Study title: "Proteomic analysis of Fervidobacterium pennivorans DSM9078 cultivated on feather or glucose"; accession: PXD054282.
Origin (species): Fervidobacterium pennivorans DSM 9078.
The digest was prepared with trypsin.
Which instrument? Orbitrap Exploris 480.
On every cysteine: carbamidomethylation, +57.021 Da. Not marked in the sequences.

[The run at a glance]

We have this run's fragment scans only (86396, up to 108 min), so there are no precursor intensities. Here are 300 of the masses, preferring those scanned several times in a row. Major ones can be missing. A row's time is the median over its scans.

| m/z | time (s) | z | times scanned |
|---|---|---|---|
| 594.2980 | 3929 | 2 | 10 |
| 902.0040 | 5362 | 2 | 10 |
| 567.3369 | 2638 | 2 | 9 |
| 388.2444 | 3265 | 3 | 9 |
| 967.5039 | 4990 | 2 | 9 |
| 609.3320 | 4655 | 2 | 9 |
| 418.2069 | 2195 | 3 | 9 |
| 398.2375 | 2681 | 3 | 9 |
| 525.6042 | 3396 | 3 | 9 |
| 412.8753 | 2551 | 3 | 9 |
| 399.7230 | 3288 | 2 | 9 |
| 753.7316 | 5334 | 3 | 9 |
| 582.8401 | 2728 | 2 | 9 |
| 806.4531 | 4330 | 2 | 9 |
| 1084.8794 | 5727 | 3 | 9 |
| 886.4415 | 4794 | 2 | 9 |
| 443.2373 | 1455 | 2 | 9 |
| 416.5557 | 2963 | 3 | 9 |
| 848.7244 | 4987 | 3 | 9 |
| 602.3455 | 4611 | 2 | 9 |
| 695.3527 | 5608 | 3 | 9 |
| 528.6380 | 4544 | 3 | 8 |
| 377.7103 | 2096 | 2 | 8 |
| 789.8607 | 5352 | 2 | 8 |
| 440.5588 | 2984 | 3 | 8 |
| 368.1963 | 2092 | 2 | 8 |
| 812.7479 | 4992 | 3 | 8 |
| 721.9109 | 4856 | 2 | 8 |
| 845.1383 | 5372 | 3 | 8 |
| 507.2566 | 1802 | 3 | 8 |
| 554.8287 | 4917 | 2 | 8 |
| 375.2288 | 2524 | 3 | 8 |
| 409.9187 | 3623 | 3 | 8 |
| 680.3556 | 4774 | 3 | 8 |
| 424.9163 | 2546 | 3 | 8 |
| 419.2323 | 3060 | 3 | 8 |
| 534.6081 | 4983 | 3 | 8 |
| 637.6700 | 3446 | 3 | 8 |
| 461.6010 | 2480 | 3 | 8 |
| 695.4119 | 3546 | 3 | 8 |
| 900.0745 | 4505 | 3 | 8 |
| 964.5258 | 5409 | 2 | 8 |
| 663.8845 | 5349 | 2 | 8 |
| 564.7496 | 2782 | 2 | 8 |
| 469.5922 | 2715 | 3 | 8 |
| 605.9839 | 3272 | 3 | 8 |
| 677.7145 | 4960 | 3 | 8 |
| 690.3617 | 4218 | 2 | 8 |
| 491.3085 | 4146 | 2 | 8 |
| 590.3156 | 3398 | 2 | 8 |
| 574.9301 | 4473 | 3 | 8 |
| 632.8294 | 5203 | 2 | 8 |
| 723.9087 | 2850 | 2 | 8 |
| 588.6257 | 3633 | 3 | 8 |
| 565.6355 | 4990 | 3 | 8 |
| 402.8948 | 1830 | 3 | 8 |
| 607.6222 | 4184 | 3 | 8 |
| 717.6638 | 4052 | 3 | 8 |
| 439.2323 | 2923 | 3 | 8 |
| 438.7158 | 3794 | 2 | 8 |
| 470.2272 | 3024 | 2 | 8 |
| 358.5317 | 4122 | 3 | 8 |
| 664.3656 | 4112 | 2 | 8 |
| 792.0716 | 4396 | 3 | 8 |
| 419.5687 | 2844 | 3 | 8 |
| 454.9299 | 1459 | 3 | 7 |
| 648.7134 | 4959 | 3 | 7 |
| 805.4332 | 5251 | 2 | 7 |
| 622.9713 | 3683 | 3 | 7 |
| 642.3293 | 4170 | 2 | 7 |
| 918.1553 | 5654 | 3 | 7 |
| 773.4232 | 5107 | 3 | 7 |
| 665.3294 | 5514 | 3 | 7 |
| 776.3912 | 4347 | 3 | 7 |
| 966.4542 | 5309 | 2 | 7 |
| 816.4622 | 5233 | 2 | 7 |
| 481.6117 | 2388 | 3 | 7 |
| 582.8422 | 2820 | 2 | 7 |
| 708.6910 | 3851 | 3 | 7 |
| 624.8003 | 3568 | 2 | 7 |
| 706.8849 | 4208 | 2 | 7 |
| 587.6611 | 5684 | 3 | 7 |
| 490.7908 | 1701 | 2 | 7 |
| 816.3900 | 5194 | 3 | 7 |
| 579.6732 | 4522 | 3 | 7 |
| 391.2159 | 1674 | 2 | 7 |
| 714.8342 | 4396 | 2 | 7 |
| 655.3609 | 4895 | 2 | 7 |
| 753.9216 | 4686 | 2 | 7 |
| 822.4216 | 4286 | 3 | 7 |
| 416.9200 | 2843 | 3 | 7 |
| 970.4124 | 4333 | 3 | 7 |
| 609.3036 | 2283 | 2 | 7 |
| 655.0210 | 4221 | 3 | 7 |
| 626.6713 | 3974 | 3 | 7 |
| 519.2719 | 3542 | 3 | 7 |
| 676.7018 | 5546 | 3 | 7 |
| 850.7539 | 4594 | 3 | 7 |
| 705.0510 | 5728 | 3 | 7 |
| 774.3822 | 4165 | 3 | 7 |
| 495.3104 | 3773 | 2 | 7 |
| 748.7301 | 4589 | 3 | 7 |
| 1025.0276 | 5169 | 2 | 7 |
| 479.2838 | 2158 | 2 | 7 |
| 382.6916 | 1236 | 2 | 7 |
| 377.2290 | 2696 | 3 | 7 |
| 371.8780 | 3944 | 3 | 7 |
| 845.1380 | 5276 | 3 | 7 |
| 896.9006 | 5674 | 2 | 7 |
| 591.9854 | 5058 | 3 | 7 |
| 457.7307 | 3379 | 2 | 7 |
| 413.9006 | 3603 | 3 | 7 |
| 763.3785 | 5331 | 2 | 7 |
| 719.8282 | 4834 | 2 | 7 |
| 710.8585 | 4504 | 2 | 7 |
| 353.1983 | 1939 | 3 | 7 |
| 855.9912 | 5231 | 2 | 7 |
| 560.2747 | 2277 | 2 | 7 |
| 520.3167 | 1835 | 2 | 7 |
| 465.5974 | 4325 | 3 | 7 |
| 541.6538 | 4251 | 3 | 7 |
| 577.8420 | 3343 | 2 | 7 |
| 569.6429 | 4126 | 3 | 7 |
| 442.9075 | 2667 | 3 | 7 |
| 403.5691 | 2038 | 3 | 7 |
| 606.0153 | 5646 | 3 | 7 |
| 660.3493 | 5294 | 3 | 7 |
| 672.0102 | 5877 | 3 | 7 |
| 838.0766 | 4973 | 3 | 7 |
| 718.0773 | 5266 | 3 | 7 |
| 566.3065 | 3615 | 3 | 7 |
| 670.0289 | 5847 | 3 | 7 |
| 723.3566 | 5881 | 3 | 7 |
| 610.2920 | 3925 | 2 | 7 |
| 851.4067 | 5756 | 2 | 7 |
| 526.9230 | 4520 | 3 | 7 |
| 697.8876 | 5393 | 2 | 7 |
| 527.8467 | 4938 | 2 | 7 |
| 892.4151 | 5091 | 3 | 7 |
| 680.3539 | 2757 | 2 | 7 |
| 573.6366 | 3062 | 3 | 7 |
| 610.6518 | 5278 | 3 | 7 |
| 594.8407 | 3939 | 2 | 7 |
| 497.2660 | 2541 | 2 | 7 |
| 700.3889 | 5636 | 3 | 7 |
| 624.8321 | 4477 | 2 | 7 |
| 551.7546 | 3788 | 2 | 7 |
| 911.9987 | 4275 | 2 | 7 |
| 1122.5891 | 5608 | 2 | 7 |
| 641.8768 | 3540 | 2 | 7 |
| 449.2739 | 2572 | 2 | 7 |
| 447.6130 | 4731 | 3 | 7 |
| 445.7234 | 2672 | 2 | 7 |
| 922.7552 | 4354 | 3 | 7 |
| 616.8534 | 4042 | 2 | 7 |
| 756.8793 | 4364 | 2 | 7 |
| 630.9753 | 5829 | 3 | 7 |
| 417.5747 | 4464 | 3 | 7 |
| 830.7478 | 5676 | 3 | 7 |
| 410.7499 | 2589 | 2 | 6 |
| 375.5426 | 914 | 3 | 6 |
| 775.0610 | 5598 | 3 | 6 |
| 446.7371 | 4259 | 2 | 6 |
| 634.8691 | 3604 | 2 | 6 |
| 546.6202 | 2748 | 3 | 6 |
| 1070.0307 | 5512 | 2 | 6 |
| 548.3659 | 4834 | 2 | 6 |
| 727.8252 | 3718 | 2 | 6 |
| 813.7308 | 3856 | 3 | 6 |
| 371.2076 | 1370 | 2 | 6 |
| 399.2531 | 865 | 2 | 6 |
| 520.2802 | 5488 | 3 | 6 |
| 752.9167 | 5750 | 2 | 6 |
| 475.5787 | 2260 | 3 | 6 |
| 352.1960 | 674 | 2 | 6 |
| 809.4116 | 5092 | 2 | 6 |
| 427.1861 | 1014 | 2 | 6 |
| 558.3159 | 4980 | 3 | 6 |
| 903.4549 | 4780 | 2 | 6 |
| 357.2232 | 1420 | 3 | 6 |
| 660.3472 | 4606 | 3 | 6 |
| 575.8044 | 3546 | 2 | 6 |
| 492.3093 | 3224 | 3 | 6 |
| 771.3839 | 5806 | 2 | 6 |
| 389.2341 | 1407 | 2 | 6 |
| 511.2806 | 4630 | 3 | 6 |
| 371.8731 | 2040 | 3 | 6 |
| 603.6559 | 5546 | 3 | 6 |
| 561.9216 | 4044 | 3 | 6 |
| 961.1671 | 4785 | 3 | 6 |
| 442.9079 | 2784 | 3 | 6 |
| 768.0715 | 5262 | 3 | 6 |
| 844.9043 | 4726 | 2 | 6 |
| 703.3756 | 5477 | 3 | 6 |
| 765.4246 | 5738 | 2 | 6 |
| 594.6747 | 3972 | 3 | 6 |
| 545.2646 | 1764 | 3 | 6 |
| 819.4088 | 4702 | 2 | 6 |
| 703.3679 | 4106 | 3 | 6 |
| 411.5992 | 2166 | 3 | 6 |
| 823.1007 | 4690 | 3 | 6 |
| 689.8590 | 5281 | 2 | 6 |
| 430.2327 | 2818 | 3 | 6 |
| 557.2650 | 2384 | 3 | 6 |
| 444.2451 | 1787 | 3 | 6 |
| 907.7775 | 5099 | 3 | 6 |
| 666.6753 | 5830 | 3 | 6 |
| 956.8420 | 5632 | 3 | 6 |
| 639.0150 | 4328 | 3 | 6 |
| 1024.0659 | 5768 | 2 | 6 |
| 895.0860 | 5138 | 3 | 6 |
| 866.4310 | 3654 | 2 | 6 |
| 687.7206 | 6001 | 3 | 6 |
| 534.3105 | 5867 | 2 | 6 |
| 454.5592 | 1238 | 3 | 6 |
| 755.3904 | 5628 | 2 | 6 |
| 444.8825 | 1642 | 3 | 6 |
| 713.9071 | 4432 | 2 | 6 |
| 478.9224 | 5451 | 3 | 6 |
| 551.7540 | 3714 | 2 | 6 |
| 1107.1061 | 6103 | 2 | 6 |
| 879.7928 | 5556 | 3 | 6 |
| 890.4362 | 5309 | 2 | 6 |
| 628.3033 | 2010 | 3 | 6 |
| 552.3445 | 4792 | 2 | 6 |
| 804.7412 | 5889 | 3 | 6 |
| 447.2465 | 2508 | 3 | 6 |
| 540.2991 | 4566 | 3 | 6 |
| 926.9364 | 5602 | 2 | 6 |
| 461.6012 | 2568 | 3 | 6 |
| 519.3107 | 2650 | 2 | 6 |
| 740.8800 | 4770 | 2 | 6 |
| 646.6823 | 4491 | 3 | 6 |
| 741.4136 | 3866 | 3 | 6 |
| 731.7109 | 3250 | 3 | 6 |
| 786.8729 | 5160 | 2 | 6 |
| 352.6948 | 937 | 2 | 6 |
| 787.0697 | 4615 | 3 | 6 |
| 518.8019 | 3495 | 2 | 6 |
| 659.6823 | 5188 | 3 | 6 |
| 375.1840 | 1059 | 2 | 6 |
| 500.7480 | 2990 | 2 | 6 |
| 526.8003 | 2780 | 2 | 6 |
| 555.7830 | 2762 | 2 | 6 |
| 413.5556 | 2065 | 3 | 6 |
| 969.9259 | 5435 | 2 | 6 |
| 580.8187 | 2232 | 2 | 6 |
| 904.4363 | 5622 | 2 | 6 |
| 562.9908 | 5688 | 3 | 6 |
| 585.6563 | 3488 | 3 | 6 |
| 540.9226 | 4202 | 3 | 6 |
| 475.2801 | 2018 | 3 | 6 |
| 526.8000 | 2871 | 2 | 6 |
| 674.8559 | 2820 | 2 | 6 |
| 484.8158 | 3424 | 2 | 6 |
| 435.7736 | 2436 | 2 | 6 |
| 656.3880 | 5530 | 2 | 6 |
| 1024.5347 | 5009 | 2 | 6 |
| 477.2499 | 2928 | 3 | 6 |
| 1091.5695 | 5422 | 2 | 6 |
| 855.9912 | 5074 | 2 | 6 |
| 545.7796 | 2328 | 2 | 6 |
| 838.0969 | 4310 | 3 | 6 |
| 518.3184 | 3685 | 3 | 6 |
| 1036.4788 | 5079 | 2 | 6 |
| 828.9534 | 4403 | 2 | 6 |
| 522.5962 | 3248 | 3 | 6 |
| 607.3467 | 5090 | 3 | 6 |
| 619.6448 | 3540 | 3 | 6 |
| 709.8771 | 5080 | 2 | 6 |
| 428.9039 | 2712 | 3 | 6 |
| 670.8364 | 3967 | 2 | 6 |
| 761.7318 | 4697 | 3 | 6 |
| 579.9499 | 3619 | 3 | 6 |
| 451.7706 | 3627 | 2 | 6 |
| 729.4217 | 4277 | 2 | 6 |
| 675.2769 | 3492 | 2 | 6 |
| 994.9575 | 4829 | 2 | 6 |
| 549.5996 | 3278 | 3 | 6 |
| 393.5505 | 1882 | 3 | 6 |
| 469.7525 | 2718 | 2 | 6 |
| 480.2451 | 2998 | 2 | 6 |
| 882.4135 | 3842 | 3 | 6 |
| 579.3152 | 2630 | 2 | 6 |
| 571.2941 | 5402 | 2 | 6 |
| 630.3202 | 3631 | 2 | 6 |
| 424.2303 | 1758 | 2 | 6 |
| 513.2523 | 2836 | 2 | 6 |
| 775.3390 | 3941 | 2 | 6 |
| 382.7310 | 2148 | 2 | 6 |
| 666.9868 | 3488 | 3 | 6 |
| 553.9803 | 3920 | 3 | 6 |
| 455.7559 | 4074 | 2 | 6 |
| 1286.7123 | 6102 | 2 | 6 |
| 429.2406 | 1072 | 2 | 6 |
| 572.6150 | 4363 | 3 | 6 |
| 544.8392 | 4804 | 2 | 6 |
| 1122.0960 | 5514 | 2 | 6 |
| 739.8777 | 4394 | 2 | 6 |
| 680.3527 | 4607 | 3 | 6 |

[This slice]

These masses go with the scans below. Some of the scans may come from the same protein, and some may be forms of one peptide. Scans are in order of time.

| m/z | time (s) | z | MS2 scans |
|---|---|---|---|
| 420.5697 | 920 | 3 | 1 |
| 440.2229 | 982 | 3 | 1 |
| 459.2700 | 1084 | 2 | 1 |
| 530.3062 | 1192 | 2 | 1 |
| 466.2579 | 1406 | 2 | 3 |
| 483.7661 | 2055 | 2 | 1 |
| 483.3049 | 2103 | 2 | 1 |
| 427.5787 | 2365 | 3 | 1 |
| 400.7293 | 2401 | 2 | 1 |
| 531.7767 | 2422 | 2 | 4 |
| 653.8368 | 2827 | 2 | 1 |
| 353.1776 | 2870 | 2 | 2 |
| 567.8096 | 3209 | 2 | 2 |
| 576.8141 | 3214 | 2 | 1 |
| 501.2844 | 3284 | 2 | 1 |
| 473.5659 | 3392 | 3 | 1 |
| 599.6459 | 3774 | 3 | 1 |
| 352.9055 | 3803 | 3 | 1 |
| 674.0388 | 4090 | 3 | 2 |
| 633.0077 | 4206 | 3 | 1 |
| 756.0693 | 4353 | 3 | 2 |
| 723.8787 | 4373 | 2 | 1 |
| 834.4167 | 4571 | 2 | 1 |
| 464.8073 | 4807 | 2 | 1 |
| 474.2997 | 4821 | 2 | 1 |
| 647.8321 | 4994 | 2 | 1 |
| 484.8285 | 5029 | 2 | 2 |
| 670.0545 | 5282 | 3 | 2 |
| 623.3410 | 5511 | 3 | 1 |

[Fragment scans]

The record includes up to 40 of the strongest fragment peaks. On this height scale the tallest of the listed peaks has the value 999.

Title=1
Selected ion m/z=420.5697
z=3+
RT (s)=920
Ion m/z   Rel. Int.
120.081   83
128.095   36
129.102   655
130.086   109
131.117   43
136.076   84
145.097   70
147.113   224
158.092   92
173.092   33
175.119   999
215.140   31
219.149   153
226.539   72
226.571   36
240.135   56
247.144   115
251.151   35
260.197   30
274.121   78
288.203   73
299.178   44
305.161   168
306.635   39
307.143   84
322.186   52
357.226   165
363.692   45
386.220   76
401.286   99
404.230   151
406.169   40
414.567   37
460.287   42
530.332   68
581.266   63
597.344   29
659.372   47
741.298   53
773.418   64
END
Proposed sequence: EKTKNEEIIR
How sure: 0.98
Assigned peaks:
| m/z | ion |
|---|---|
| 158.092 | y1-NH3 |
| 175.119 | y1 |
| 240.135 | b2-H2O |
| 288.203 | y2 |
| 401.286 | y3 |
| 414.567 | precursor-H2O+++ |
| 530.332 | y4 |
| 659.372 | y5 |
| 773.418 | y6 |

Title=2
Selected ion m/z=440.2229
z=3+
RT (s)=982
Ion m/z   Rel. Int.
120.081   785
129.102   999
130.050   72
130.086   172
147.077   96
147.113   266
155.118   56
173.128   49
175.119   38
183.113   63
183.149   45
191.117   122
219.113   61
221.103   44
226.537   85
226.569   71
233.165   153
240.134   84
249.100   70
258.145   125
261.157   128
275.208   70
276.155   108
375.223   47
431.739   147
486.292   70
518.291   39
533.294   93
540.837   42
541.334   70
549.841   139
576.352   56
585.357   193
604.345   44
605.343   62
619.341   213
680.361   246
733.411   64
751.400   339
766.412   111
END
Proposed sequence: EHKDWHPIEK
How sure: 0.90
Assigned peaks:
| m/z | ion |
|---|---|
| 129.102 | y1-H2O |
| 130.086 | y1-NH3 |
| 147.113 | y1 |
| 249.100 | b2-H2O |
| 258.145 | y2-H2O |
| 276.155 | y2 |
| 486.292 | y4 |
| 605.343 | y5-H2O |
Looks chimeric with: KAFGTVEK, 2+, precursor 440.25. Ions: y3 375.223, y5 533.294, b6 604.345, y6 680.361, y7 751.400

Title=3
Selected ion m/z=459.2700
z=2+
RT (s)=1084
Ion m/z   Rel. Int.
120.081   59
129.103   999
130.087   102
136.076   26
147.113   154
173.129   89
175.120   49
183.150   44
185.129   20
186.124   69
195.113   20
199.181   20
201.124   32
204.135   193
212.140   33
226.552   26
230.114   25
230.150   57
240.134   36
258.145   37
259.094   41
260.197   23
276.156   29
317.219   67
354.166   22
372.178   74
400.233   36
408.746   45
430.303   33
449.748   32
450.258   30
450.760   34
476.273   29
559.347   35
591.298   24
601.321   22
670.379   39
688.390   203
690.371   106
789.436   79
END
Proposed sequence: TKEELIGK
How sure: 0.99
Assigned peaks:
| m/z | ion |
|---|---|
| 129.103 | y1-H2O |
| 130.087 | y1-NH3 |
| 147.113 | y1 |
| 186.124 | y2-H2O |
| 204.135 | y2 |
| 212.140 | b2-H2O |
| 230.150 | b2 |
| 317.219 | y3 |
| 354.166 | internal EEL-H2O |
| 372.178 | internal EEL |
| 400.233 | y7-NH3++ |
| 408.746 | y7++ |
| 430.303 | y4 |
| 450.760 | precursor-NH3++ |
| 559.347 | y5 |
| 601.321 | b5 |
| 670.379 | y6-H2O |
| 688.390 | y6 |

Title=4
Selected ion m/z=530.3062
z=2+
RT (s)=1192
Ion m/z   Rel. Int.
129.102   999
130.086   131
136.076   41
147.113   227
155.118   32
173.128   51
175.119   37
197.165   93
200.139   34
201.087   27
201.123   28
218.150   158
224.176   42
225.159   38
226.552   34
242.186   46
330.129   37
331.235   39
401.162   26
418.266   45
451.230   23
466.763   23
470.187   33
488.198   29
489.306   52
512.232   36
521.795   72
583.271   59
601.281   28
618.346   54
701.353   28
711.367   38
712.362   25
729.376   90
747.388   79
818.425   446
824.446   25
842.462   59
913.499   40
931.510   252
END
Proposed sequence: KLAEEASIAK
How sure: 0.99
Assigned peaks:
| m/z | ion |
|---|---|
| 129.102 | y1-H2O |
| 130.086 | y1-NH3 |
| 147.113 | y1 |
| 200.139 | y2-H2O |
| 201.087 | internal AE |
| 201.123 | y2-NH3 |
| 218.150 | y2 |
| 224.176 | b2-H2O |
| 225.159 | b2-NH3 |
| 242.186 | b2 |
| 330.129 | internal AEE |
| 331.235 | y3 |
| 418.266 | y4 |
| 489.306 | y5 |
| 521.795 | precursor-NH3++ |
| 618.346 | y6 |
| 711.367 | b7-H2O |
| 729.376 | b7 |
| 747.388 | y7 |
| 818.425 | y8 |
| 824.446 | b8-H2O |
| 842.462 | b8 |
| 913.499 | b9 |
| 931.510 | y9 |

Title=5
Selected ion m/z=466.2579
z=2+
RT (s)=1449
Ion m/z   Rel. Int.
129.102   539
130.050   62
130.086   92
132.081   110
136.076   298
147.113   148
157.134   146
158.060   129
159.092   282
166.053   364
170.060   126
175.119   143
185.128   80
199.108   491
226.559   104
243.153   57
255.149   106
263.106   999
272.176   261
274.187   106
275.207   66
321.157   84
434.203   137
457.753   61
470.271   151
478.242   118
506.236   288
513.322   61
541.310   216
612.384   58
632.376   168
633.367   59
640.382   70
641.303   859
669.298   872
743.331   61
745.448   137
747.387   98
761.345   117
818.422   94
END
Proposed sequence: LAEEASIAK
How sure: 0.40
Could also be: LAEDLVSGK, 0.35
Assigned peaks (best match):
| m/z | ion |
|---|---|
| 129.102 | y1-H2O |
| 130.086 | y1-NH3 |
| 147.113 | y1 |
| 157.134 | a2 |
| 185.128 | b2 |
| 457.753 | precursor-NH3++ |
| 747.387 | y7 |
| 818.422 | y8 |

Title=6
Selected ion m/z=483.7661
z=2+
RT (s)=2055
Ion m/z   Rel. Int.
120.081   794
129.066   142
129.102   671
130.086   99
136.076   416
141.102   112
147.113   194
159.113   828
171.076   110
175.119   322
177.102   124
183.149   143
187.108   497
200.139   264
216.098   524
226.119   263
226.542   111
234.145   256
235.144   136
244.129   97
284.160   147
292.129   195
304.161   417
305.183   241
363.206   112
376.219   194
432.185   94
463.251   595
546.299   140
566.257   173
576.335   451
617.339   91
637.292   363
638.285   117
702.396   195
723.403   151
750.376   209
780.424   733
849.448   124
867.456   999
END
Proposed sequence: VSGFISAASK
How sure: 0.99
Assigned peaks:
| m/z | ion |
|---|---|
| 120.081 | F immonium |
| 129.102 | y1-H2O |
| 130.086 | y1-NH3 |
| 147.113 | y1 |
| 159.113 | a2 |
| 187.108 | b2 |
| 226.119 | b3-H2O |
| 234.145 | y2 |
| 244.129 | b3 |
| 292.129 | internal SGF |
| 305.183 | y3 |
| 376.219 | y4 |
| 463.251 | y5 |
| 576.335 | y6 |
| 723.403 | y7 |
| 780.424 | y8 |
| 849.448 | y9-H2O |
| 867.456 | y9 |

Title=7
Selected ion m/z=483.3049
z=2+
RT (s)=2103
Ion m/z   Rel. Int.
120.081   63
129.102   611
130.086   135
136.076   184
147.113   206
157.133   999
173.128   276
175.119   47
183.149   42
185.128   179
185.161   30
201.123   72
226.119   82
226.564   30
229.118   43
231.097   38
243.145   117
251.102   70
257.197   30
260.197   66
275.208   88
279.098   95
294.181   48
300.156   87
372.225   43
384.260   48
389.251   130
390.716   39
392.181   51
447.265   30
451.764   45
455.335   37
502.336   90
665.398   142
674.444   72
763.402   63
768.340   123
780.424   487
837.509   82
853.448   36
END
Proposed sequence: KYLSTILK
How sure: 0.90
Assigned peaks:
| m/z | ion |
|---|---|
| 129.102 | y1-H2O |
| 130.086 | y1-NH3 |
| 136.076 | Y immonium |
| 147.113 | y1 |
| 260.197 | y2 |
| 674.444 | y6 |
| 837.509 | y7 |

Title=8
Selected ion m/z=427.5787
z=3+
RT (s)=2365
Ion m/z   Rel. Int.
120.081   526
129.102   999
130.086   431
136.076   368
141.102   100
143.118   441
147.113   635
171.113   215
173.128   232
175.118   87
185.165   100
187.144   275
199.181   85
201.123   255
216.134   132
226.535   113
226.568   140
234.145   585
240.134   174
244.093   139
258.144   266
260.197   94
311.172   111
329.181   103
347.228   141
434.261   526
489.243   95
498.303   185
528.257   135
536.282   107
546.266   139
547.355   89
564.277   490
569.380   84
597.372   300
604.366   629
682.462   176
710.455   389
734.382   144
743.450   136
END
Proposed sequence: KYGGTGLGLSISK
How sure: 0.99
Assigned peaks:
| m/z | ion |
|---|---|
| 129.102 | y1-H2O |
| 130.086 | y1-NH3 |
| 136.076 | Y immonium |
| 143.118 | internal GL-CO |
| 147.113 | y1 |
| 171.113 | internal GL |
| 173.128 | internal LS-CO |
| 201.123 | internal LS |
| 216.134 | y2-H2O |
| 234.145 | y2 |
| 240.134 | internal GLS-H2O |
| 258.144 | internal GLS |
| 329.181 | internal GTGL |
| 347.228 | y3 |
| 434.261 | y4 |
| 489.243 | b5-H2O |
| 536.282 | a6 |
| 546.266 | b6-H2O |
| 564.277 | b6 |
| 604.366 | y6 |
| 734.382 | b8 |

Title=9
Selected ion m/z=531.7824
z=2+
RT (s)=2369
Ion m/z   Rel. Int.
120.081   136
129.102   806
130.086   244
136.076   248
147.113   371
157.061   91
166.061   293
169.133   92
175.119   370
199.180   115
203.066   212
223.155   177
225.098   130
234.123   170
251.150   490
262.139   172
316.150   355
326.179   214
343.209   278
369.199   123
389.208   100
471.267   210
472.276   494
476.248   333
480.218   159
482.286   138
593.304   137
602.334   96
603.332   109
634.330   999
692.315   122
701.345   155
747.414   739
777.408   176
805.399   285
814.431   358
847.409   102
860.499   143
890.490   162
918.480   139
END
Proposed sequence: SDILYQPAR
How sure: 0.99
Assigned peaks:
| m/z | ion |
|---|---|
| 136.076 | Y immonium |
| 175.119 | y1 |
| 203.066 | b2 |
| 316.150 | b3 |
| 326.179 | y3-NH3 |
| 343.209 | y3 |
| 471.267 | y4 |
| 634.330 | y5 |
| 747.414 | y6 |
| 860.499 | y7 |

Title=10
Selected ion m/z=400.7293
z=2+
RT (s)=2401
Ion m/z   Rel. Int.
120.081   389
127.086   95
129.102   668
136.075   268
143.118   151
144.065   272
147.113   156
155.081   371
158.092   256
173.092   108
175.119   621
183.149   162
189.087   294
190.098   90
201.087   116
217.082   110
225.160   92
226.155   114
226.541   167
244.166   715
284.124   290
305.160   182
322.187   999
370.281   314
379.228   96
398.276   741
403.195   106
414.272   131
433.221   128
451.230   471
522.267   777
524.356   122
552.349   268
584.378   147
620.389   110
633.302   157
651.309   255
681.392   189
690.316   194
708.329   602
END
Proposed sequence: DTGIGIPK
How sure: 0.75
Assigned peaks:
| m/z | ion |
|---|---|
| 129.102 | y1-H2O |
| 147.113 | y1 |
| 189.087 | a2 |
| 217.082 | b2 |
| 226.155 | y2-H2O |
| 244.166 | y2 |
| 414.272 | y4 |
| 584.378 | y6 |
Looks chimeric with: KLGVPGEAEFR, 3+, precursor 401.56. Ions: y1 175.119, y2 322.187, b4 398.276, y3 451.230, y4 522.267, b6 552.349, y5 651.309, b7 681.392, y6 708.329

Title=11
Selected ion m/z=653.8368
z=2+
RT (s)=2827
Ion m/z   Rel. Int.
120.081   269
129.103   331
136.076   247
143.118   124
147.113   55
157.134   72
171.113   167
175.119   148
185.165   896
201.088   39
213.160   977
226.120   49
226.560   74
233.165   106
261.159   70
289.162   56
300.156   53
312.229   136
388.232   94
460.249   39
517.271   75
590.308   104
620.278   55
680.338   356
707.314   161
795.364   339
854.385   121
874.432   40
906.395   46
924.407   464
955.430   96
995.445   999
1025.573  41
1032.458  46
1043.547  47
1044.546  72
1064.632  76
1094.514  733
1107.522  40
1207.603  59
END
Proposed sequence: VLVAEDYEVNR
How sure: 0.99
Assigned peaks:
| m/z | ion |
|---|---|
| 136.076 | Y immonium |
| 143.118 | internal VA-CO |
| 171.113 | internal VA |
| 175.119 | y1 |
| 185.165 | a2 |
| 201.088 | internal AE |
| 213.160 | b2 |
| 289.162 | y2 |
| 300.156 | internal VAE |
| 312.229 | b3 |
| 388.232 | y3 |
| 517.271 | y4 |
| 680.338 | y5 |
| 795.364 | y6 |
| 906.395 | y7-H2O |
| 924.407 | y7 |
| 995.445 | y8 |
| 1094.514 | y9 |
| 1207.603 | y10 |

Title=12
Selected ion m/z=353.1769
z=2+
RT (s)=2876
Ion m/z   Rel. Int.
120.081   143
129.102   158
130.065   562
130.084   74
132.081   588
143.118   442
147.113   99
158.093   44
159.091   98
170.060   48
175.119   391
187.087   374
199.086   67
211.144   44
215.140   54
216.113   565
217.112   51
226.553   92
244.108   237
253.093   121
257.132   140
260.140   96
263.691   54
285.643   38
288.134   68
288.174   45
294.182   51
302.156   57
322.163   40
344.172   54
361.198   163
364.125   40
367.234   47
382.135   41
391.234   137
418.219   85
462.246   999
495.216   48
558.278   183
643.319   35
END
Proposed sequence: none found

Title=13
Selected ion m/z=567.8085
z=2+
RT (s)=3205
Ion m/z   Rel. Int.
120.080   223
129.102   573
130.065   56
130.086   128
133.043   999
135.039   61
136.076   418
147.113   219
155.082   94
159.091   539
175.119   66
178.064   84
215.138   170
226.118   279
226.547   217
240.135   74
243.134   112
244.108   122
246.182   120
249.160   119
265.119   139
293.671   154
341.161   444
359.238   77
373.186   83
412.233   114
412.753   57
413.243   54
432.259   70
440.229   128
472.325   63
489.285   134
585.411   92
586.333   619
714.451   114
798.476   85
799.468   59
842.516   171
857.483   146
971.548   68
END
Proposed sequence: YEQELILAR
How sure: 0.99
Assigned peaks:
| m/z | ion |
|---|---|
| 136.076 | Y immonium |
| 175.119 | y1 |
| 265.119 | a2 |
| 359.238 | y3 |
| 412.753 | y7-H2O++ |
| 413.243 | y7-NH3++ |
| 472.325 | y4 |
| 585.411 | y5 |
| 714.451 | y6 |
| 842.516 | y7 |
| 971.548 | y8 |

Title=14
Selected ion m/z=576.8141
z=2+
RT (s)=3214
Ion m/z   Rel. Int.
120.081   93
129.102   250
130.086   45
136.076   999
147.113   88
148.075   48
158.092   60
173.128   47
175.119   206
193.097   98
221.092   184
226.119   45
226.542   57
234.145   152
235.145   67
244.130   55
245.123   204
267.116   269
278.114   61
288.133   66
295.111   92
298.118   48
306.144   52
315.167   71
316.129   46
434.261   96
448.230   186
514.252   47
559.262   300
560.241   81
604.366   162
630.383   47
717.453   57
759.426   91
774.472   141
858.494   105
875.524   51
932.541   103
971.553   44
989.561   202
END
Relative to scan 8, the neutral mass is about 128.10 Da lighter. Shared peaks include scan 8's y1, y2, y4 and y6.
Proposed sequence: YGGTGLGLSISK
How sure: 0.99
Assigned peaks:
| m/z | ion |
|---|---|
| 129.102 | y1-H2O |
| 130.086 | y1-NH3 |
| 136.076 | Y immonium |
| 147.113 | y1 |
| 193.097 | a2 |
| 221.092 | b2 |
| 234.145 | y2 |
| 278.114 | b3 |
| 434.261 | y4 |
| 604.366 | y6 |
| 717.453 | y7 |
| 774.472 | y8 |
| 858.494 | y9-NH3 |
| 875.524 | y9 |
| 932.541 | y10 |
| 971.553 | y11-H2O |
| 989.561 | y11 |

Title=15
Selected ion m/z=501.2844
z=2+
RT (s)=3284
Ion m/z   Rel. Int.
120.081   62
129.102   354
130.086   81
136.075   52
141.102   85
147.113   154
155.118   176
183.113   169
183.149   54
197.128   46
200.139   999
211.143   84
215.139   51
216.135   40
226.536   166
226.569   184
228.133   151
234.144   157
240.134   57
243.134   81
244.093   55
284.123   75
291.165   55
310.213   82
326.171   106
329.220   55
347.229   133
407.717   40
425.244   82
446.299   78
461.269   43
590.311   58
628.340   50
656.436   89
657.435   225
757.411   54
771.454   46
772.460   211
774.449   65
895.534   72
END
Proposed sequence: NIQEILSGK
How sure: 0.90
Assigned peaks:
| m/z | ion |
|---|---|
| 129.102 | y1-H2O |
| 130.086 | y1-NH3 |
| 147.113 | y1 |
| 200.139 | a2 |
| 228.133 | b2 |
| 291.165 | y3 |
| 757.411 | y7-NH3 |
| 774.449 | y7 |

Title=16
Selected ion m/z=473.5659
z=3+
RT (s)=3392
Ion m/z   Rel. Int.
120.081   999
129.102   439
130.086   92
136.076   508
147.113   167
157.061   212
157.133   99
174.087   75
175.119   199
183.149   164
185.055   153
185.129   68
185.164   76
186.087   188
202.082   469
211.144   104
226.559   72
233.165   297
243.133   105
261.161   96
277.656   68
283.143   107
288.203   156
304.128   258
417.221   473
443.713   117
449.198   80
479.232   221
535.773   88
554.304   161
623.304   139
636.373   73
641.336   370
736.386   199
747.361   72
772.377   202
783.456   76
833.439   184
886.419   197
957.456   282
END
Proposed sequence: SNFLANMSHEIR
How sure: 0.99
Assigned peaks:
| m/z | ion |
|---|---|
| 120.081 | F immonium |
| 157.133 | internal LA-CO |
| 174.087 | a2 |
| 175.119 | y1 |
| 185.055 | b2-NH3 |
| 185.129 | internal LA |
| 186.087 | internal AN |
| 202.082 | b2 |
| 233.165 | internal FL-CO |
| 243.133 | internal EI |
| 261.161 | internal FL |
| 277.656 | y4++ |
| 288.203 | y2 |
| 443.713 | y7++ |
| 479.232 | y8++ |
| 535.773 | y9++ |
| 554.304 | y4 |
| 641.336 | y5 |
| 772.377 | y6 |
| 886.419 | y7 |
| 957.456 | y8 |

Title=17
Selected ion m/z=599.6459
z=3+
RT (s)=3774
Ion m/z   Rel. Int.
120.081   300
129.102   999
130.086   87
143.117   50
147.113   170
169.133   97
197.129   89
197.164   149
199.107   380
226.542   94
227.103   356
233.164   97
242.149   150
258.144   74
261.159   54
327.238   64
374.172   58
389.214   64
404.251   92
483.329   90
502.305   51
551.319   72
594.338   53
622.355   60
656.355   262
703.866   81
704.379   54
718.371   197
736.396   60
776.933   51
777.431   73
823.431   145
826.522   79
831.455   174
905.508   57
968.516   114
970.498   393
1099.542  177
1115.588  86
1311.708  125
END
Proposed sequence: IFEPFEQSDVSITRK selected as M+1
How sure: 0.75
Assigned peaks:
| m/z | ion |
|---|---|
| 120.081 | F immonium |
| 129.102 | y1-H2O |
| 130.086 | y1-NH3 |
| 147.113 | y1 |
| 233.164 | a2 |
| 261.159 | b2 |
| 703.866 | y12++ |
| 905.508 | y8 |

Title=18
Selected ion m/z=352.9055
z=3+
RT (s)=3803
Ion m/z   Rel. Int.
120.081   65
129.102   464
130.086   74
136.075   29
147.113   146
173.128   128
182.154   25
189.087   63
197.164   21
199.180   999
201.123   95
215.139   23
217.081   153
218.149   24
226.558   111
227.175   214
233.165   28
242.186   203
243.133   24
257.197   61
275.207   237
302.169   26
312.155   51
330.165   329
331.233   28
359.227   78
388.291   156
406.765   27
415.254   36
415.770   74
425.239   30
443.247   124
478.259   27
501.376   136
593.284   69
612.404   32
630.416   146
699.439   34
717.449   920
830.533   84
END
Proposed sequence: LLISEILKK
How sure: 0.99
Assigned peaks:
| m/z | ion |
|---|---|
| 129.102 | y1-H2O |
| 130.086 | y1-NH3 |
| 147.113 | y1 |
| 173.128 | internal IS-CO |
| 189.087 | internal SE-CO |
| 199.180 | a2 |
| 201.123 | internal IS |
| 215.139 | internal EI-CO |
| 217.081 | internal SE |
| 227.175 | b2 |
| 242.186 | internal LK |
| 243.133 | internal EI |
| 257.197 | y2-H2O |
| 275.207 | y2 |
| 312.155 | internal ISE-H2O |
| 330.165 | internal ISE |
| 359.227 | y6++ |
| 388.291 | y3 |
| 406.765 | y7-H2O++ |
| 415.770 | y7++ |
| 443.247 | internal LISE |
| 501.376 | y4 |
| 612.404 | y5-H2O |
| 630.416 | y5 |
| 699.439 | y6-H2O |
| 717.449 | y6 |
| 830.533 | y7 |

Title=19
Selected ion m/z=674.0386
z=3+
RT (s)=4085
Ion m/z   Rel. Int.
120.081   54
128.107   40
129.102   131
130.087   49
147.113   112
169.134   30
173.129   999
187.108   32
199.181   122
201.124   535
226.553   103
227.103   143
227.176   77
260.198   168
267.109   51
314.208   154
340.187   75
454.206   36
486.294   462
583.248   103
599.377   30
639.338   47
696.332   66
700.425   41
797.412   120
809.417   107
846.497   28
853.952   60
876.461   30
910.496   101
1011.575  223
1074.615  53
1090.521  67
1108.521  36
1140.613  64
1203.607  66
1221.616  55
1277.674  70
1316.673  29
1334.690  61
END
Proposed sequence: no reliable match

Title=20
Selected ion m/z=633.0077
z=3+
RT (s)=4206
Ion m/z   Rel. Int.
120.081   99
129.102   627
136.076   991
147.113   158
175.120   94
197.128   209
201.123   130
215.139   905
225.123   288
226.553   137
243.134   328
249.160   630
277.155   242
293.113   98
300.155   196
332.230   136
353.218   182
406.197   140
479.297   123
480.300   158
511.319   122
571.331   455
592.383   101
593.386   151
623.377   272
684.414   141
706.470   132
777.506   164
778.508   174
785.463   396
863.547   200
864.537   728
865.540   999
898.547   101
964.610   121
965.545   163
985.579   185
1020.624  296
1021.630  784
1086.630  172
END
Proposed sequence: YLELYETSITLPNGKR
How sure: 0.99
Assigned peaks:
| m/z | ion |
|---|---|
| 136.076 | Y immonium |
| 175.120 | y1 |
| 249.160 | a2 |
| 277.155 | b2 |
| 406.197 | b3 |
| 571.331 | y5 |
| 684.414 | y6 |
| 785.463 | y7 |
| 898.547 | y8 |
| 985.579 | y9 |
| 1086.630 | y10 |

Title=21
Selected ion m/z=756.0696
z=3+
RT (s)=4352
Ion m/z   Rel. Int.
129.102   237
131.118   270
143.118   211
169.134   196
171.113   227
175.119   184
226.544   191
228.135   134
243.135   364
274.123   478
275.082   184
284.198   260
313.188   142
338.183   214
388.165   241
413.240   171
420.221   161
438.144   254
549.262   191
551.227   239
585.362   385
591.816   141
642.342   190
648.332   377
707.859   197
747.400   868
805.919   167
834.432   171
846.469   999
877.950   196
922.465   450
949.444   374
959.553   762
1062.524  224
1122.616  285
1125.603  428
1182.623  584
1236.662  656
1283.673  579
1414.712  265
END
Proposed sequence: GLLEVSGPVMTGPSSSHTLGALR
How sure: 0.99
Assigned peaks:
| m/z | ion |
|---|---|
| 143.118 | a2 |
| 171.113 | b2 |
| 175.119 | y1 |
| 284.198 | b3 |
| 413.240 | b4 |
| 591.816 | y12++ |
| 642.342 | y13++ |
| 707.859 | y14++ |
| 805.919 | y16++ |
| 834.432 | y17++ |
| 877.950 | y18++ |
| 1125.603 | y11 |
| 1182.623 | y12 |
| 1283.673 | y13 |
| 1414.712 | y14 |
Looks chimeric with: ICNYLVVVESSAR, 2+, precursor 755.39. Ions: b2 274.123, b3 388.165, y4 420.221, y5 549.262, b4 551.227, y6 648.332, y7 747.400, y8 846.469, y9 959.553, y10 1122.616, y11 1236.662

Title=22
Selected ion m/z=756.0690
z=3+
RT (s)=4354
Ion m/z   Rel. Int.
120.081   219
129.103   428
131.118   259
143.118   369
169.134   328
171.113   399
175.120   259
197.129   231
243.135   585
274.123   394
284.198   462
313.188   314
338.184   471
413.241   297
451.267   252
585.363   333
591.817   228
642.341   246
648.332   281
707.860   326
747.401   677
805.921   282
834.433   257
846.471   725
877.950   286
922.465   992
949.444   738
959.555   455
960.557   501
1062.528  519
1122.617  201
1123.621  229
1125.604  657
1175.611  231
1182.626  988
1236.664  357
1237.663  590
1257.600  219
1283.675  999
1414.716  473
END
The same precursor as scan 21 and at about the same time. Recurring here: that scan's y12++, y13, y13++, y14, y14++, y16++, y17++ and y18++.
Proposed sequence: GLLEVSGPVMTGPSSSHTLGALR
How sure: 0.99
Assigned peaks:
| m/z | ion |
|---|---|
| 143.118 | a2 |
| 171.113 | b2 |
| 175.120 | y1 |
| 284.198 | b3 |
| 413.241 | b4 |
| 591.817 | y12++ |
| 642.341 | y13++ |
| 707.860 | y14++ |
| 805.921 | y16++ |
| 834.433 | y17++ |
| 877.950 | y18++ |
| 1125.604 | y11 |
| 1182.626 | y12 |
| 1283.675 | y13 |
| 1414.716 | y14 |
Looks chimeric with: ICNYLVVVESSAR, 2+, precursor 755.39. Ions: b2 274.123, y6 648.332, y7 747.401, y8 846.471, y9 959.555, y10 1122.617, y11 1236.664

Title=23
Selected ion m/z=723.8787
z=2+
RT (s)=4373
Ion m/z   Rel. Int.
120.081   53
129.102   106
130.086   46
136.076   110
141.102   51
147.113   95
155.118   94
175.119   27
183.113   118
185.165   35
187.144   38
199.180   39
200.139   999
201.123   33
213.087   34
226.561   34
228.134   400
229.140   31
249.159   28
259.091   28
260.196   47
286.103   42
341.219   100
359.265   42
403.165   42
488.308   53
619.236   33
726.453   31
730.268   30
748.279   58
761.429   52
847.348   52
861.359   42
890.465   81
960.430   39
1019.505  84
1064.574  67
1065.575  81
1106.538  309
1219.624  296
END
Proposed sequence: NILSEECLEVIK
How sure: 0.99
Assigned peaks:
| m/z | ion |
|---|---|
| 129.102 | y1-H2O |
| 130.086 | y1-NH3 |
| 147.113 | y1 |
| 183.113 | internal LS-H2O |
| 200.139 | a2 |
| 201.123 | internal LS |
| 228.134 | b2 |
| 229.140 | b2 M+1 |
| 259.091 | internal EE |
| 260.196 | y2 |
| 341.219 | b3 |
| 359.265 | y3 |
| 403.165 | internal ECL |
| 488.308 | y4 |
| 761.429 | y6 |
| 890.465 | y7 |
| 1019.505 | y8 |
| 1106.538 | y9 |
| 1219.624 | y10 |

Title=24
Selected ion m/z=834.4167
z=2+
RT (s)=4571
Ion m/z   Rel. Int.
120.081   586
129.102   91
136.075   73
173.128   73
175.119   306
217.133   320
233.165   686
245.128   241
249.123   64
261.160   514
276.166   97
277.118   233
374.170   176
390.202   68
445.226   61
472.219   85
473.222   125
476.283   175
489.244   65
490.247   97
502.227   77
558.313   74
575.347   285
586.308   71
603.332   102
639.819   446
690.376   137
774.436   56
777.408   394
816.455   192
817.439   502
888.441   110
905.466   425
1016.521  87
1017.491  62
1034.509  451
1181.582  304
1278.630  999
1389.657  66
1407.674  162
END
Proposed sequence: IFEPFEQSDVSITR
How sure: 0.99
Assigned peaks:
| m/z | ion |
|---|---|
| 120.081 | F immonium |
| 175.119 | y1 |
| 217.133 | internal PF-CO |
| 233.165 | a2 |
| 245.128 | internal PF |
| 249.123 | internal FE-CO |
| 261.160 | b2 |
| 276.166 | y2 |
| 277.118 | internal FE |
| 374.170 | internal FEP |
| 390.202 | b3 |
| 476.283 | y4 |
| 502.227 | internal PFEQ |
| 575.347 | y5 |
| 639.819 | y11++ |
| 690.376 | y6 |
| 777.408 | y7 |
| 888.441 | y8-NH3 |
| 905.466 | y8 |
| 1017.491 | y9-NH3 |
| 1034.509 | y9 |
| 1181.582 | y10 |
| 1278.630 | y11 |
| 1389.657 | y12-H2O |
| 1407.674 | y12 |

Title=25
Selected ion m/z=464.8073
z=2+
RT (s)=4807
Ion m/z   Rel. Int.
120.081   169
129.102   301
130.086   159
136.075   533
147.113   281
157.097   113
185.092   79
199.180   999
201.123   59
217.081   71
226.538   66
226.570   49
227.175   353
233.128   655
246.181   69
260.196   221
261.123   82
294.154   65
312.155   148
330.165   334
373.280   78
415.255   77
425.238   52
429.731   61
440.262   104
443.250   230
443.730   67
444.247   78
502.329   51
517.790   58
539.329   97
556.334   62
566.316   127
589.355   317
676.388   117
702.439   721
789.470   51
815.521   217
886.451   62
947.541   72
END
Relative to scan 18, the neutral mass is about 128.09 Da lighter. Recurring here: scan 18's b2 and y1. Moved by the same mass: that scan's y3 to 260.196 (y2 here), y4 to 373.280 (y3 here), y6 to 589.355 (y5 here), y7 to 702.439 (y6 here).
Proposed sequence: LLISEILK
How sure: 0.99
Assigned peaks:
| m/z | ion |
|---|---|
| 129.102 | y1-H2O |
| 130.086 | y1-NH3 |
| 147.113 | y1 |
| 199.180 | a2 |
| 201.123 | internal IS |
| 217.081 | internal SE |
| 227.175 | b2 |
| 260.196 | y2 |
| 312.155 | internal ISE-H2O |
| 330.165 | internal ISE |
| 373.280 | y3 |
| 443.250 | internal LISE |
| 556.334 | b5 |
| 589.355 | y5 |
| 702.439 | y6 |
| 815.521 | y7 |

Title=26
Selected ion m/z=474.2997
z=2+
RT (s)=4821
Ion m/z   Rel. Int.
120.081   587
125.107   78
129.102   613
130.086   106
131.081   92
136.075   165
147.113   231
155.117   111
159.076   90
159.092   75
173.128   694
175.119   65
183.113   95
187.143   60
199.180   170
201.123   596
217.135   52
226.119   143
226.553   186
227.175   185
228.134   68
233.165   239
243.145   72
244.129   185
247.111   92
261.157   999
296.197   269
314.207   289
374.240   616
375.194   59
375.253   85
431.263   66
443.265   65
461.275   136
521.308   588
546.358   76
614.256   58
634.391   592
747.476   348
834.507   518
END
Proposed sequence: LSILFLNK
How sure: 0.99
Assigned peaks:
| m/z | ion |
|---|---|
| 120.081 | F immonium |
| 129.102 | y1-H2O |
| 130.086 | y1-NH3 |
| 147.113 | y1 |
| 173.128 | a2 |
| 183.113 | b2-H2O |
| 199.180 | internal IL-CO |
| 201.123 | b2 |
| 227.175 | internal IL |
| 228.134 | internal LN |
| 243.145 | y2-H2O |
| 244.129 | y2-NH3 |
| 261.157 | y2 |
| 296.197 | b3-H2O |
| 314.207 | b3 |
| 374.240 | y3 |
| 461.275 | internal SILF |
| 521.308 | y4 |
| 634.391 | y5 |
| 747.476 | y6 |
| 834.507 | y7 |

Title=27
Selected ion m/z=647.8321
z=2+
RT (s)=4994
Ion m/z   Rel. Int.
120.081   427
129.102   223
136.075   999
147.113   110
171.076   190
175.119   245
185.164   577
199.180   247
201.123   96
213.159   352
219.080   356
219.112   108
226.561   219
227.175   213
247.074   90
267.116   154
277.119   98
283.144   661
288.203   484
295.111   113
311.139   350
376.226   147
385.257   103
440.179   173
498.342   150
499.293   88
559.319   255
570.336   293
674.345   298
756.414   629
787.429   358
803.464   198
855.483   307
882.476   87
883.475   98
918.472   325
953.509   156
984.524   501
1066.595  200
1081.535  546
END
Proposed sequence: YFEVWANPLR
How sure: 0.99
Assigned peaks:
| m/z | ion |
|---|---|
| 120.081 | F immonium |
| 136.075 | Y immonium |
| 175.119 | y1 |
| 277.119 | internal FE |
| 283.144 | a2 |
| 288.203 | y2 |
| 311.139 | b2 |
| 385.257 | y3 |
| 440.179 | b3 |
| 499.293 | y4 |
| 570.336 | y5 |
| 756.414 | y6 |
| 855.483 | y7 |
| 984.524 | y8 |

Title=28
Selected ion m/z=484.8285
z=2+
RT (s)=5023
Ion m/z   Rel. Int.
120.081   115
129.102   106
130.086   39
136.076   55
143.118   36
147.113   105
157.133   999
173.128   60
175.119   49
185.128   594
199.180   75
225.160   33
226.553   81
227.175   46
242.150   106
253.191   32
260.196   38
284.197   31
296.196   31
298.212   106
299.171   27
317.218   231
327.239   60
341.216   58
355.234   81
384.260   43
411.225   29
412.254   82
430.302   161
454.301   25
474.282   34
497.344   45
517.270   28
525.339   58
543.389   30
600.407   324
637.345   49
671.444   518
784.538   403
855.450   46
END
Proposed sequence: ALLAGIIGLK
How sure: 0.99
Assigned peaks:
| m/z | ion |
|---|---|
| 129.102 | y1-H2O |
| 130.086 | y1-NH3 |
| 147.113 | y1 |
| 157.133 | a2 |
| 185.128 | b2 |
| 199.180 | internal LL-CO |
| 227.175 | internal LL |
| 242.150 | internal LAG |
| 260.196 | y2 |
| 284.197 | internal GII |
| 298.212 | b3 |
| 317.218 | y3 |
| 341.216 | internal GIIG |
| 355.234 | internal LLAG |
| 430.302 | y4 |
| 543.389 | y5 |
| 600.407 | y6 |
| 671.444 | y7 |

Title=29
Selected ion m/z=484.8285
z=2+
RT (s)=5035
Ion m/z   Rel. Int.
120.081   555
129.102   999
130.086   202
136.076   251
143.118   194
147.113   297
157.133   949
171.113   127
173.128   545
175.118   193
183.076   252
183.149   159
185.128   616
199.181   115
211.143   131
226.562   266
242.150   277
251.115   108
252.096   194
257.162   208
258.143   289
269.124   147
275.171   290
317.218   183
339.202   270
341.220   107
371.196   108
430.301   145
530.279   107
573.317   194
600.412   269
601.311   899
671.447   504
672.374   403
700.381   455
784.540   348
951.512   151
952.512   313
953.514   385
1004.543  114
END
Same precursor as scan 28 and at about the same time. The peaks in common include that scan's b2, y1, y3, y4, y6 and y7.
Proposed sequence: ALLAGIIGLK
How sure: 0.99
Assigned peaks:
| m/z | ion |
|---|---|
| 129.102 | y1-H2O |
| 130.086 | y1-NH3 |
| 147.113 | y1 |
| 157.133 | a2 |
| 185.128 | b2 |
| 242.150 | internal LAG |
| 317.218 | y3 |
| 341.220 | internal GIIG |
| 430.301 | y4 |
| 600.412 | y6 |
| 671.447 | y7 |

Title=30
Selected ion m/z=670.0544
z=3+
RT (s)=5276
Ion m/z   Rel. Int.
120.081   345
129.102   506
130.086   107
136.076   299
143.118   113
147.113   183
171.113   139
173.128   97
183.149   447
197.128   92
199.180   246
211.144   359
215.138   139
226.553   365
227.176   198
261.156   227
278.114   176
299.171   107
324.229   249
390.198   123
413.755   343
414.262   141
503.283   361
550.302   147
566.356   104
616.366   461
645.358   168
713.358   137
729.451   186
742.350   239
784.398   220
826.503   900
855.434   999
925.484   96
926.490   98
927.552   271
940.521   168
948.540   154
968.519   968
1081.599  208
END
Proposed sequence: ILGEHYAALITPIILENK
How sure: 0.99
Assigned peaks:
| m/z | ion |
|---|---|
| 129.102 | y1-H2O |
| 130.086 | y1-NH3 |
| 136.076 | Y immonium |
| 143.118 | internal LG-CO |
| 147.113 | y1 |
| 171.113 | internal LG |
| 183.149 | internal PI-CO |
| 197.128 | internal IT-H2O |
| 199.180 | a2 |
| 211.144 | internal PI |
| 215.138 | internal IT |
| 227.176 | b2 |
| 261.156 | y2 |
| 324.229 | internal PII |
| 390.198 | y3 |
| 413.755 | y7++ |
| 503.283 | y4 |
| 550.302 | b5 |
| 566.356 | internal PIILE |
| 616.366 | y5 |
| 713.358 | b6 |
| 729.451 | y6 |
| 784.398 | b7 |
| 826.503 | y7 |
| 855.434 | b8 |
| 927.552 | y8 |
| 940.521 | a9 |
| 968.519 | b9 |
| 1081.599 | b10 |

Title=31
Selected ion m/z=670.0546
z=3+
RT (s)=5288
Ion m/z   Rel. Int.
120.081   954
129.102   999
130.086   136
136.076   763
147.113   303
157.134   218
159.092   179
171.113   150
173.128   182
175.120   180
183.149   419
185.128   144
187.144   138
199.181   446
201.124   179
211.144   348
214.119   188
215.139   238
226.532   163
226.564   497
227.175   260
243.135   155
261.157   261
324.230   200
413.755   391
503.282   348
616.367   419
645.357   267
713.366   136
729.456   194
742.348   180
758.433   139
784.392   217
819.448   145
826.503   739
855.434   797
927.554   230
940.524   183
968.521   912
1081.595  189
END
The same precursor as scan 30 and at about the same time. The peaks in common include that scan's y1, y2, y4, y5, y6, y7, y7++ and y8.
Proposed sequence: ILGEHYAALITPIILENK
How sure: 0.99
Assigned peaks:
| m/z | ion |
|---|---|
| 129.102 | y1-H2O |
| 130.086 | y1-NH3 |
| 136.076 | Y immonium |
| 147.113 | y1 |
| 157.134 | internal AL-CO |
| 171.113 | internal LG |
| 183.149 | internal PI-CO |
| 185.128 | internal AL |
| 187.144 | internal IT-CO |
| 199.181 | a2 |
| 211.144 | internal PI |
| 215.139 | internal IT |
| 227.175 | b2 |
| 243.135 | y4-H2O++ |
| 261.157 | y2 |
| 324.230 | internal PII |
| 413.755 | y7++ |
| 503.282 | y4 |
| 616.367 | y5 |
| 713.366 | b6 |
| 729.456 | y6 |
| 784.392 | b7 |
| 826.503 | y7 |
| 855.434 | b8 |
| 927.554 | y8 |
| 940.524 | a9 |
| 968.521 | b9 |
| 1081.595 | b10 |

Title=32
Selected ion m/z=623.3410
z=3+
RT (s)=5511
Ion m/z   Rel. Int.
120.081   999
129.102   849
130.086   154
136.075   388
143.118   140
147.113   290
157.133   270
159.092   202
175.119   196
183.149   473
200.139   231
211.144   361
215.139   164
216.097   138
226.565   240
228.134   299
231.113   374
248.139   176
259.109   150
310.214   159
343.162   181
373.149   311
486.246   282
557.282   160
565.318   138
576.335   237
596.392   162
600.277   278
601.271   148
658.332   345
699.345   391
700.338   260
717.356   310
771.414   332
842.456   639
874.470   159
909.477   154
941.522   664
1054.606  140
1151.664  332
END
Proposed sequence: QFNLDVPIVALTAHAMK
How sure: 0.99
Assigned peaks:
| m/z | ion |
|---|---|
| 120.081 | F immonium |
| 129.102 | y1-H2O |
| 130.086 | y1-NH3 |
| 147.113 | y1 |
| 183.149 | internal PI-CO |
| 200.139 | internal NL-CO |
| 211.144 | internal PI |
| 215.139 | internal LT |
| 228.134 | internal NL |
| 248.139 | a2 |
| 259.109 | b2-NH3 |
| 310.214 | internal VPI |
| 343.162 | internal NLD |
| 373.149 | b3-NH3 |
| 486.246 | y4 |
| 557.282 | y5 |
| 576.335 | y11++ |
| 600.277 | b5-H2O |
| 658.332 | y6 |
| 699.345 | b6-H2O |
| 700.338 | b6-NH3 |
| 717.356 | b6 |
| 771.414 | y7 |
| 842.456 | y8 |
| 909.477 | b8-H2O |
| 941.522 | y9 |
| 1054.606 | y10 |
| 1151.664 | y11 |

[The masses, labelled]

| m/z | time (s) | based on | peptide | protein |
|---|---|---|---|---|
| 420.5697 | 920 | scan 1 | EKTKNEEIIR | histidine kinase (H9UDX9) |
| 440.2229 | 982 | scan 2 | EHKDWHPIEK | histidine kinase (H9UDX9) |
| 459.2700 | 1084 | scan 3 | TKEELIGK | histidine kinase (H9UDX9) |
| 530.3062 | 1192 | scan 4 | KLAEEASIAK | histidine kinase (H9UDX9) |
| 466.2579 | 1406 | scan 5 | LAEEASIAK (only a guess) | histidine kinase (H9UDX9), if the peptide is right |
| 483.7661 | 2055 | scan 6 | VSGFISAASK | histidine kinase (H9UDX9) |
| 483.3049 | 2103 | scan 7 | KYLSTILK | histidine kinase (H9UDX9) |
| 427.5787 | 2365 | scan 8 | KYGGTGLGLSISK | histidine kinase (H9UDX9) |
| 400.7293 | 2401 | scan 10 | DTGIGIPK (uncertain) | histidine kinase (H9UDX9), if the peptide is right |
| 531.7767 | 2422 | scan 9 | SDILYQPAR | histidine kinase (H9UDX9) |
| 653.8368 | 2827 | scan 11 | VLVAEDYEVNR | histidine kinase (H9UDX9) |
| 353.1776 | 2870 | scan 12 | unassigned | - |
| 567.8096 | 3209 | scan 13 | YEQELILAR | histidine kinase (H9UDX9) |
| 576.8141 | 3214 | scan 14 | YGGTGLGLSISK | histidine kinase (H9UDX9) |
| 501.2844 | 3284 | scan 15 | NIQEILSGK | histidine kinase (H9UDX9) |
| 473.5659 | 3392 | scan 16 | SNFLANMSHEIR | histidine kinase (H9UDX9) |
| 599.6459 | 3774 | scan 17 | IFEPFEQSDVSITRK selected as M+1 (uncertain) | histidine kinase (H9UDX9), if the peptide is right |
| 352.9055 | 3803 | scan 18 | LLISEILKK | histidine kinase (H9UDX9) |
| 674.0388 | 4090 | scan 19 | unassigned | - |
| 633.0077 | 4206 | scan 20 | YLELYETSITLPNGKR | histidine kinase (H9UDX9) |
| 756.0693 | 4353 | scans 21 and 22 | GLLEVSGPVMTGPSSSHTLGALR | L-serine dehydratase (H9UEG0) |
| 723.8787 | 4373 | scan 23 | NILSEECLEVIK | histidine kinase (H9UDX9) |
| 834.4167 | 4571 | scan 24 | IFEPFEQSDVSITR | histidine kinase (H9UDX9) |
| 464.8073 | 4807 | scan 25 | LLISEILK | histidine kinase (H9UDX9) |
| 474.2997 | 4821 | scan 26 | LSILFLNK | Calcineurin-like phosphoesterase domain-containing protein (H9UDB0) |
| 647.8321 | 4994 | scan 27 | YFEVWANPLR | histidine kinase (H9UDX9) |
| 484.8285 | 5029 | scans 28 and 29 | ALLAGIIGLK | L-serine dehydratase (H9UEG0) |
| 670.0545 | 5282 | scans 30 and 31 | ILGEHYAALITPIILENK | histidine kinase (H9UDX9) |
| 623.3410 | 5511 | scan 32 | QFNLDVPIVALTAHAMK | histidine kinase (H9UDX9) |

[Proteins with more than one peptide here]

- Scans 1, 2, 3, 4, 6, 7, 8, 9, 11, 13, 14, 15, 16, 18, 20, 23, 24, 25, 27, 30, 31 and 32: 21 peptides of histidine kinase (Ferpe_1664, H9UDX9). These scans cover residues 272-292, 304-313, 380-387, 404-412, 429-444, 564-611, 630-660, 684-691, 820-846, 898-917 and 963-979 of its 1165 residues. Scans 5, 10 and 17 may belong here too.
- Scans 21, 22, 28 and 29: 2 peptides of L-serine dehydratase (Ferpe_1853, H9UEG0). These scans cover residues 2-24 and 59-68 of its 220 residues.